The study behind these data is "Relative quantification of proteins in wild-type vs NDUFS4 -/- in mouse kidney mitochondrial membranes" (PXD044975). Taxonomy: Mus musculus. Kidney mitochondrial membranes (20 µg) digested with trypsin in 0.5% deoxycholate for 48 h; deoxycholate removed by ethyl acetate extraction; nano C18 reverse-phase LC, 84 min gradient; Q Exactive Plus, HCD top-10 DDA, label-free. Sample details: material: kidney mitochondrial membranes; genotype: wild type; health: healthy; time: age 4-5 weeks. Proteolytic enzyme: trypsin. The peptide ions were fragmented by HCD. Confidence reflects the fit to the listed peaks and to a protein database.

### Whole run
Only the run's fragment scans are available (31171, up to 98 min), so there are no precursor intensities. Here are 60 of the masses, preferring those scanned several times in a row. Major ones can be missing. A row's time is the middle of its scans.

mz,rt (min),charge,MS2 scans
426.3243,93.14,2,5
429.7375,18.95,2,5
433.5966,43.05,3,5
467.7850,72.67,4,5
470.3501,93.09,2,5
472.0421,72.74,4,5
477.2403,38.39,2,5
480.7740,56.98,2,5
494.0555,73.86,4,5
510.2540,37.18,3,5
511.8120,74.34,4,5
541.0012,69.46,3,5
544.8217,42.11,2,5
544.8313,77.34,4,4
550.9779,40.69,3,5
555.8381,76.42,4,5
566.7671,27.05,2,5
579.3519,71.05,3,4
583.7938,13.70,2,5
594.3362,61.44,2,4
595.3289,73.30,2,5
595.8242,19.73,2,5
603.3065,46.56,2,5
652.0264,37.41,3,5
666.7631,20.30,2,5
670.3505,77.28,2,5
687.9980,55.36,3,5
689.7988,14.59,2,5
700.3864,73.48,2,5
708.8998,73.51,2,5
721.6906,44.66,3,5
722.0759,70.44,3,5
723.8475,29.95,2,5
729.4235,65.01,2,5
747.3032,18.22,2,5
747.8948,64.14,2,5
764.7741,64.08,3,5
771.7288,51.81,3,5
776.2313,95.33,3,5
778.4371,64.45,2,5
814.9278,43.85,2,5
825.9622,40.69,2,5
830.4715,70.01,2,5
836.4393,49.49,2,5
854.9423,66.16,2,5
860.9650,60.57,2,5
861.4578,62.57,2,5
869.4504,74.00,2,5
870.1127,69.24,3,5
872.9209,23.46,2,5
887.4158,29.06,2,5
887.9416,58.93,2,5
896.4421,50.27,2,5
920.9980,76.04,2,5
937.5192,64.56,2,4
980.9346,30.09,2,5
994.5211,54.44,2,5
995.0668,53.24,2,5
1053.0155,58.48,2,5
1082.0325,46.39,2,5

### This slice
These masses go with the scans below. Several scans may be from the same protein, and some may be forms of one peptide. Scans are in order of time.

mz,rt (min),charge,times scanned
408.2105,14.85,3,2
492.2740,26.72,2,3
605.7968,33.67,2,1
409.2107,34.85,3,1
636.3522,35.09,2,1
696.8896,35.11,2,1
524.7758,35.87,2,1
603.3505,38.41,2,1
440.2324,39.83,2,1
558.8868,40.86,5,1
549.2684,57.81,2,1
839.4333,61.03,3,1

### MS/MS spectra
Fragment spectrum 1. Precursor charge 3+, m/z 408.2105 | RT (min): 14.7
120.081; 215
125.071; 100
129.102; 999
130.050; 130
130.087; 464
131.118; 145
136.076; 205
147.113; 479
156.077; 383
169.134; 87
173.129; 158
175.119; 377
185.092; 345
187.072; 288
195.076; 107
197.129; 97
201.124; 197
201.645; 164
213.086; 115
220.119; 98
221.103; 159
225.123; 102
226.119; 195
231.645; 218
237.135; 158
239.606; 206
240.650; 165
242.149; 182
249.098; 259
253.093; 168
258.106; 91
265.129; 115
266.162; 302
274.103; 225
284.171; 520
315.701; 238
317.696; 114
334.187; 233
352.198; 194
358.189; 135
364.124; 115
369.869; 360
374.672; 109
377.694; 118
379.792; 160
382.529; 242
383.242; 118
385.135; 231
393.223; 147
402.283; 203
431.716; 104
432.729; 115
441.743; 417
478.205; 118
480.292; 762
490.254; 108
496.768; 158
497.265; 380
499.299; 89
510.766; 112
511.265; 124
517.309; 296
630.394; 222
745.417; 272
Shortlist:
* DPQHDLDRVK, 99%
Protein: Cytochrome b-c1 complex subunit Rieske, mitochondrial (Uqcrfs1, Q9CR68)
Ion assignments:
147.113: y(1)
402.283: y(3)
201.645: y(3)^2
517.309: y(4)
630.394: y(5)
315.701: y(5)^2
745.417: y(6)
441.743: y(7)^2
369.869: y(9)^3
213.086: b(2)
478.205: b(4)
239.606: b(4)^2
129.102: y(1)-H2O
130.087: y(1)-NH3
499.299: y(4)-H2O
496.768: y(8)-H2O^2
195.076: b(2)-H2O
185.092: a(2)

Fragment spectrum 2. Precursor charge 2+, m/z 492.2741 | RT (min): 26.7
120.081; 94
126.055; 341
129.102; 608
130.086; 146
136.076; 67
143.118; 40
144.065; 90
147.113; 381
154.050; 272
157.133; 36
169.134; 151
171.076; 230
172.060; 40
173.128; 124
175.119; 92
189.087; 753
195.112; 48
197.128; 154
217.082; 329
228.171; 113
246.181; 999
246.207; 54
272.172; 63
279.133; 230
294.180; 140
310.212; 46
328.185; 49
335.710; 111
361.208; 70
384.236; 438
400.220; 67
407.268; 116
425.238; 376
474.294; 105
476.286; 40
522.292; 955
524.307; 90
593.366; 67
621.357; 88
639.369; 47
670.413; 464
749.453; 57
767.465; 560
Shortlist:
* SEPPVLDVK, 99%
Protein: Cytochrome b-c1 complex subunit Rieske, mitochondrial (Uqcrfs1, Q9CR68)
Ion assignments:
147.113: y(1)
246.181: y(2)
361.208: y(3)
474.294: y(4)
670.413: y(6)
335.710: y(6)^2
767.465: y(7)
384.236: y(7)^2
217.082: b(2)
129.102: y(1)-H2O
130.086: y(1)-NH3
228.171: y(2)-H2O
749.453: y(7)-H2O
189.087: a(2)
169.134: internal PV-CO
195.112: internal PP
197.128: internal PV
294.180: internal PPV
310.212: internal PVL
328.185: internal VLD
407.268: internal PPVL
425.238: internal PVLD
522.292: internal PPVLD
524.307: internal PVLDV
621.357: internal PPVLDV

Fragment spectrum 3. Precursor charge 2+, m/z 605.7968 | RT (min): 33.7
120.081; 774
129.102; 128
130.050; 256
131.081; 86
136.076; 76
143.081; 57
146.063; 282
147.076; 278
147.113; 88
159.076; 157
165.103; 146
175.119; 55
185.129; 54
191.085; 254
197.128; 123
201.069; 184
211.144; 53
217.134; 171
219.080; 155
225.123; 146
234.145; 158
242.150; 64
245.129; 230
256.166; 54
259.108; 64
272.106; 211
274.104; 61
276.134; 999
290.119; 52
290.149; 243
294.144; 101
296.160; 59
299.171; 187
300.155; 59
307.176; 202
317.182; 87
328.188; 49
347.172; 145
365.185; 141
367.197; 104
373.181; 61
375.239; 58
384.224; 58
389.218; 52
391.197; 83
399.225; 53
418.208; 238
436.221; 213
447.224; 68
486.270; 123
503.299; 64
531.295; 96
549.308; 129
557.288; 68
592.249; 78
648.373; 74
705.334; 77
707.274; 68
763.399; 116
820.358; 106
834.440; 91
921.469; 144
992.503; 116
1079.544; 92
Shortlist:
* MSASADVLAMSK, 99%
Protein: Cytochrome b-c1 complex subunit Rieske, mitochondrial (Uqcrfs1, Q9CR68)
Ion assignments:
147.113: y(1)
234.145: y(2)
365.185: y(3)
436.221: y(4)
549.308: y(5)
648.373: y(6)
763.399: y(7)
834.440: y(8)
921.469: y(9)
992.503: y(10)
1079.544: y(11)
219.080: b(2)
290.119: b(3)
129.102: y(1)-H2O
347.172: y(3)-H2O
418.208: y(4)-H2O
531.295: y(5)-H2O
201.069: b(2)-H2O
272.106: b(3)-H2O
191.085: a(2)
274.104: internal SAD
328.188: internal DVL
399.225: internal ADVL

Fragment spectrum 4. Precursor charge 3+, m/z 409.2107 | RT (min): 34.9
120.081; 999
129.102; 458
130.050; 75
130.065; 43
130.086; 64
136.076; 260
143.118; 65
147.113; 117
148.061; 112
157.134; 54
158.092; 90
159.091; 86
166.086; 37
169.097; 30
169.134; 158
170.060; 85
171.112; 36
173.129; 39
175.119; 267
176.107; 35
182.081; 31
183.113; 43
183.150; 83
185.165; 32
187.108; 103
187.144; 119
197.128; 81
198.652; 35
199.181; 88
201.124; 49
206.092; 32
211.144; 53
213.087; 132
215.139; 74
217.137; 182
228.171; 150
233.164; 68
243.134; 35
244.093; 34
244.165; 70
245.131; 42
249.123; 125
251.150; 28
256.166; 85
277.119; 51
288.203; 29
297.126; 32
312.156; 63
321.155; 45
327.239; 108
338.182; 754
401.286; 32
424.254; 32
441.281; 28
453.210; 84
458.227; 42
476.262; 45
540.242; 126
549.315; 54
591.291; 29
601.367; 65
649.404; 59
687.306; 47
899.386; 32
Shortlist:
* VKVPDFSDYR, 99%
Protein: Cytochrome b-c1 complex subunit Rieske, mitochondrial (Uqcrfs1, Q9CR68)
Ion assignments:
175.119: y(1)
338.182: y(2)
453.210: y(3)
540.242: y(4)
687.306: y(5)
899.386: y(7)
228.171: b(2)
327.239: b(3)
158.092: y(1)-NH3
321.155: y(2)-NH3
211.144: b(2)-NH3
169.134: internal VP-CO
197.128: internal VP
213.087: internal PD
312.156: internal VPD
120.081: immonium F
136.076: immonium Y

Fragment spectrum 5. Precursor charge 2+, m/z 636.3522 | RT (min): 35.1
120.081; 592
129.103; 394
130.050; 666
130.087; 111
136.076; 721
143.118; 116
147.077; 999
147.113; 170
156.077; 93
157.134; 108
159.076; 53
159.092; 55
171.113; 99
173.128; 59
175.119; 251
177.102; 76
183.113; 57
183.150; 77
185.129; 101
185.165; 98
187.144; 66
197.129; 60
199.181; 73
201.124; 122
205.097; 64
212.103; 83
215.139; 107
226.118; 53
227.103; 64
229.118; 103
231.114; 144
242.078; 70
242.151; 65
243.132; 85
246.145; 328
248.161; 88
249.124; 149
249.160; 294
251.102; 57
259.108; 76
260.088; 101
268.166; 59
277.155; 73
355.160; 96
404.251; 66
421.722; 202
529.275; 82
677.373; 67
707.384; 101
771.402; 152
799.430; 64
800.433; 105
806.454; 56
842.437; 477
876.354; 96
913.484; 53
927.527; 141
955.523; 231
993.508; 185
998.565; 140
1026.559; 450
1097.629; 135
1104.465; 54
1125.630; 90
Shortlist:
* GSRVEIEAIAVQ, 99%
Protein: 2-iminobutanoate/2-iminopropanoate deaminase (Rida, P52760)
Ion assignments:
147.077: y(1)
246.145: y(2)
529.275: b(5)
771.402: b(7)
842.437: b(8)
421.722: b(8)^2
955.523: b(9)
1026.559: b(10)
1125.630: b(11)
130.050: y(1)-NH3
229.118: y(2)-NH3
927.527: a(9)
998.565: a(10)
1097.629: a(11)

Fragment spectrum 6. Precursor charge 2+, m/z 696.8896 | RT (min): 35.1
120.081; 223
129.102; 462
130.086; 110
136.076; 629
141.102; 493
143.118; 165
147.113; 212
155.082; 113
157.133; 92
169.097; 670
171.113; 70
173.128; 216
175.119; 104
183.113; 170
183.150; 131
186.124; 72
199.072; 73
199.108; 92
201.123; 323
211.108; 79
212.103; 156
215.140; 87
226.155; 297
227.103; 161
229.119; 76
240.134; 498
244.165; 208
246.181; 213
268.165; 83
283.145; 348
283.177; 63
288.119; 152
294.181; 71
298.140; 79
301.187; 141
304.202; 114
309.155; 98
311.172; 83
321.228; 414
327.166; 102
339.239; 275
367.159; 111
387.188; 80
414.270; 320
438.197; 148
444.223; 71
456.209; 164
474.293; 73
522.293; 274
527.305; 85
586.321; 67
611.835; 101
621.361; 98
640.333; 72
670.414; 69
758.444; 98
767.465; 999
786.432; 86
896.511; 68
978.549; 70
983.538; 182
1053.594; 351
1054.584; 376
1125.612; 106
Relative to scan 2, the neutral mass is about 409.23 Da heavier. The peaks in common include scan 2's y(1), y(2), y(4), y(6) and y(7).
Shortlist:
* AVPAASEPPVLDVK, 99%
Protein: Cytochrome b-c1 complex subunit Rieske, mitochondrial (Uqcrfs1, Q9CR68)
Ion assignments:
147.113: y(1)
246.181: y(2)
474.293: y(4)
670.414: y(6)
767.465: y(7)
896.511: y(8)
983.538: y(9)
1054.584: y(10)
1125.612: y(11)
611.835: y(12)^2
171.113: b(2)
268.165: b(3)
129.102: y(1)-H2O
130.086: y(1)-NH3
143.118: a(2)
240.134: internal PAA
288.119: internal ASE
294.181: internal PPV
327.166: internal PAAS
456.209: internal PAASE
522.293: internal PPVLD
621.361: internal PPVLDV

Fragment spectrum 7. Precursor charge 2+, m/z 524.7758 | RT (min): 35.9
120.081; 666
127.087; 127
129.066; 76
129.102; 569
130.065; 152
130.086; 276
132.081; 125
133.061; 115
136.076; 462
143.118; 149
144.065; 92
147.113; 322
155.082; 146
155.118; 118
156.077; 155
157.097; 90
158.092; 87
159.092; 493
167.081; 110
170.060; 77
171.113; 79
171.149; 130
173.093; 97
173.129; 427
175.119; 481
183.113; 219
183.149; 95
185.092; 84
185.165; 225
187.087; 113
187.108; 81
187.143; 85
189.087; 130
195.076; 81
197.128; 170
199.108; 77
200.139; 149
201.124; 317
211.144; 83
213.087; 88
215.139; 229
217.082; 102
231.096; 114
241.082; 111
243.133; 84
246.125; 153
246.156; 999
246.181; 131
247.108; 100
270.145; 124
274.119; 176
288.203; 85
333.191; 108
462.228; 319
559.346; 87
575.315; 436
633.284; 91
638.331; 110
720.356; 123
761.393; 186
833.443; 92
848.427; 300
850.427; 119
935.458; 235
Shortlist:
* LSSWLTDAR, 99%
Protein: Ras-related protein Rab-14 (Rab14, Q91V41)
Ion assignments:
175.119: y(1)
246.156: y(2)
462.228: y(4)
575.315: y(5)
761.393: y(6)
848.427: y(7)
935.458: y(8)
201.124: b(2)
158.092: y(1)-NH3
183.113: b(2)-H2O
270.145: b(3)-H2O
173.129: a(2)
159.092: immonium W

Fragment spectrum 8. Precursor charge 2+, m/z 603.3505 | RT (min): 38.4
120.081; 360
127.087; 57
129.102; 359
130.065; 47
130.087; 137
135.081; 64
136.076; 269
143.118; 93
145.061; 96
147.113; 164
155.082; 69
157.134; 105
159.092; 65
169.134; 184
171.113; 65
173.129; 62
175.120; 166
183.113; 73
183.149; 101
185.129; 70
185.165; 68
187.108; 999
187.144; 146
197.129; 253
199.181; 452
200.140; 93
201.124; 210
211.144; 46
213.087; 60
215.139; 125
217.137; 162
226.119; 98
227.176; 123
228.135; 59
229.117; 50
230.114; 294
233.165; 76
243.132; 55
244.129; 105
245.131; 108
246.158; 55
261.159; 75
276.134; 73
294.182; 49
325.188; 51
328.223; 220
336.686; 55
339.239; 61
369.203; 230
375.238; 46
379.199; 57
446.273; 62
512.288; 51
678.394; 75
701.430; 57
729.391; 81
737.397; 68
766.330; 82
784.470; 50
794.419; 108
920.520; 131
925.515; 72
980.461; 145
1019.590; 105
Shortlist:
* KGPAPLNLEVPA, 45%
Protein: Cytochrome b-c1 complex subunit Rieske, mitochondrial (Uqcrfs1, Q9CR68), if the peptide is right
Ion assignments:
187.108: y(2)
678.394: b(7)
920.520: b(9)
1019.590: b(10)

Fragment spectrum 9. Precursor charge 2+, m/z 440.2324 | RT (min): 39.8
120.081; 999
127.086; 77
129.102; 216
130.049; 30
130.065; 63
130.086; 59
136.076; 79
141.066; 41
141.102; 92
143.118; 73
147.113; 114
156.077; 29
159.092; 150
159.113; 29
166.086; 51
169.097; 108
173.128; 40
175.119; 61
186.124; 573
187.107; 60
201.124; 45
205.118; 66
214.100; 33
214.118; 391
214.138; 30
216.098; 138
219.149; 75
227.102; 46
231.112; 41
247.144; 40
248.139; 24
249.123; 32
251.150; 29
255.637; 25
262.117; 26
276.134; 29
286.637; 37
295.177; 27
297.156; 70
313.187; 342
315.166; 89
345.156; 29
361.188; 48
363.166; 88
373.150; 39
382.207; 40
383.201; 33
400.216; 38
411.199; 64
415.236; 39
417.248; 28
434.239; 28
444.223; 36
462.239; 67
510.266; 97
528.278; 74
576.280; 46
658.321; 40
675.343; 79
Shortlist:
* NVVSQFVS, 95%
Protein: Cytochrome b-c1 complex subunit Rieske, mitochondrial (Uqcrfs1, Q9CR68)
Ion assignments:
205.118: y(2)
214.118: b(2)
313.187: b(3)
400.216: b(4)
528.278: b(5)
675.343: b(6)
187.107: y(2)-H2O
462.239: y(4)-H2O
295.177: b(3)-H2O
382.207: b(4)-H2O
510.266: b(5)-H2O
658.321: b(6)-NH3
186.124: a(2)
216.098: internal SQ
219.149: internal FV-CO
247.144: internal FV
248.139: internal QF-CO
276.134: internal QF
297.156: internal VSQ-H2O
315.166: internal VSQ
345.156: internal SQF-H2O
363.166: internal SQF
120.081: immonium F

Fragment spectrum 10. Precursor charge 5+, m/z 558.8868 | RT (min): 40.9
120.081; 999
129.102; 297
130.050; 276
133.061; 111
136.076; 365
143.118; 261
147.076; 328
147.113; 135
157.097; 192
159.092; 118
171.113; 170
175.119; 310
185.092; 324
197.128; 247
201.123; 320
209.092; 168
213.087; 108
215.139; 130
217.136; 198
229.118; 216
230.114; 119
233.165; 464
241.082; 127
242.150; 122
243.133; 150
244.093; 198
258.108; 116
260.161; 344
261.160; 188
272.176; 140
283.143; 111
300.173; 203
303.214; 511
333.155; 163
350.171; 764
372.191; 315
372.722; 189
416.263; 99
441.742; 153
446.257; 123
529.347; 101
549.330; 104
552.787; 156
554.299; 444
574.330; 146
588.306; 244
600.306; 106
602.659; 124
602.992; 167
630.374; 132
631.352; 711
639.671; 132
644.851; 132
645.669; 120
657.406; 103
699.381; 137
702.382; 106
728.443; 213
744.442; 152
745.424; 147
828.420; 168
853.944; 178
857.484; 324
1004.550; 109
Compared with scan 1, this peptide measures about 1567.79 Da heavier. Shared peaks include scan 1's y(1), y(6) and y(7)^2.
Shortlist:
* EIDQEAAVEVSQLRDPQHDLDRVK, 90%
Protein: Cytochrome b-c1 complex subunit Rieske, mitochondrial (Uqcrfs1, Q9CR68)
Ion assignments:
147.113: y(1)
745.424: y(6)
441.742: y(7)^2
554.299: y(9)^2
853.944: y(14)^2
602.659: y(15)^3
645.669: y(16)^3
702.382: y(18)^3
243.133: b(2)
129.102: y(1)-H2O
215.139: a(2)
602.992: y(15)^3 M+1

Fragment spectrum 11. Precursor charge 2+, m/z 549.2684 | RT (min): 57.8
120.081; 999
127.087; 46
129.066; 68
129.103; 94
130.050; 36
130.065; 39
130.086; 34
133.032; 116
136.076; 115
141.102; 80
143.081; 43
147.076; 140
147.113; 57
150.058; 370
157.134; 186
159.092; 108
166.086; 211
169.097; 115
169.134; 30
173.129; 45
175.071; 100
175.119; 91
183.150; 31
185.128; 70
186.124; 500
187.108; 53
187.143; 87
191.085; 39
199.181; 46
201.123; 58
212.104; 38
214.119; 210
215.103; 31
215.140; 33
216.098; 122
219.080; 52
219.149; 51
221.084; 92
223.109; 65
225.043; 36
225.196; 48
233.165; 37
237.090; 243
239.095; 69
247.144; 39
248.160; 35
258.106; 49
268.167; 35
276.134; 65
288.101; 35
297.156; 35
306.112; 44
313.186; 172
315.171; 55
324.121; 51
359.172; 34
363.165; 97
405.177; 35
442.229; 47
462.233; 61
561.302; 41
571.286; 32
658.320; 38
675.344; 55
Relative to scan 9, this peptide measures about 218.07 Da heavier. Recurring here: that scan's b(2), b(3) and b(6).
Shortlist:
* NVVSQFVSSM, 99%
Protein: Cytochrome b-c1 complex subunit Rieske, mitochondrial (Uqcrfs1, Q9CR68)
Ion assignments:
150.058: y(1)
237.090: y(2)
324.121: y(3)
214.119: b(2)
313.186: b(3)
675.344: b(6)
219.080: y(2)-H2O
306.112: y(3)-H2O
405.177: y(4)-H2O
658.320: b(6)-NH3
186.124: a(2)
147.076: internal SS-CO
169.097: internal VS-H2O
175.071: internal SS
187.108: internal VS
216.098: internal SQ
219.149: internal FV-CO
247.144: internal FV
276.134: internal QF
363.165: internal SQF
462.233: internal VSQF
120.081: immonium F

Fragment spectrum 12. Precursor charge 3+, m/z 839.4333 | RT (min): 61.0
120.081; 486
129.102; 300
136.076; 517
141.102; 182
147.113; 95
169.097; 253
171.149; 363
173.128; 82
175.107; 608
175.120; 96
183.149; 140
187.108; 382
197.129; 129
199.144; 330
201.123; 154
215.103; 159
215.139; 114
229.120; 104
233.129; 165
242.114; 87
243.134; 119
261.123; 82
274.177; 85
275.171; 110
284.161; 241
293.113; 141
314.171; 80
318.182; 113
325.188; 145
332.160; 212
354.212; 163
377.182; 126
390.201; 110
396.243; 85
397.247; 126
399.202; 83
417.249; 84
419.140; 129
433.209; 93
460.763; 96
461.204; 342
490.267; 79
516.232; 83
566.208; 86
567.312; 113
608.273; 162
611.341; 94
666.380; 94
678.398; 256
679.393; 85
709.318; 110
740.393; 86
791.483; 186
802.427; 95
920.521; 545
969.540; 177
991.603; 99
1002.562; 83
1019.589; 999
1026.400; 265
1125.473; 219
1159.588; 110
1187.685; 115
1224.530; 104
Shortlist:
* KGPAPLNLEVPAYEFTSDDVVVVG, 90%
Protein: Cytochrome b-c1 complex subunit Rieske, mitochondrial (Uqcrfs1, Q9CR68)
Ion assignments:
175.107: y(2)
274.177: y(3)
354.212: b(4)
678.398: b(7)
791.483: b(8)
396.243: b(8)^2
920.521: b(9)
460.763: b(9)^2
1019.589: b(10)
1187.685: b(12)
740.393: b(14)^2
169.097: b(2)-NH3
1002.562: b(10)-NH3
314.171: internal DVV
325.188: internal PLN
332.160: internal PAY
419.140: internal TSDD
461.204: internal PAYE
567.312: internal PLNLE
608.273: internal PAYEF
666.380: internal PLNLEV
709.318: internal PAYEFT
120.081: immonium F
136.076: immonium Y

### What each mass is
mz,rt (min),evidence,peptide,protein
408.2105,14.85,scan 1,DPQHDLDRVK,Uqcrfs1
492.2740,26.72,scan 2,SEPPVLDVK,Uqcrfs1
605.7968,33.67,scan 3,MSASADVLAMSK,Uqcrfs1
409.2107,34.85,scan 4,VKVPDFSDYR,Uqcrfs1
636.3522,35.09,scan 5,GSRVEIEAIAVQ,Rida
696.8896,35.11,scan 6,AVPAASEPPVLDVK,Uqcrfs1
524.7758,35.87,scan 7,LSSWLTDAR,Rab14
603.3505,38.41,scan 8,KGPAPLNLEVPA (only a guess),"Uqcrfs1, if the peptide is right"
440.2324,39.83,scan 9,NVVSQFVS,Uqcrfs1
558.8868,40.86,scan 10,EIDQEAAVEVSQLRDPQHDLDRVK,Uqcrfs1
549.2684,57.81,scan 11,NVVSQFVSSM,Uqcrfs1
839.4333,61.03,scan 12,KGPAPLNLEVPAYEFTSDDVVVVG,Uqcrfs1

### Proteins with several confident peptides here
- Scans 1, 2, 3, 4, 6, 9, 10, 11 and 12: 9 peptides of Cytochrome b-c1 complex subunit Rieske, mitochondrial (Uqcrfs1, Q9CR68). These scans cover residues 33-46, 83-92, 131-151, 183-206 and 251-274 of its 274 residues. Scan 8 may belong here too.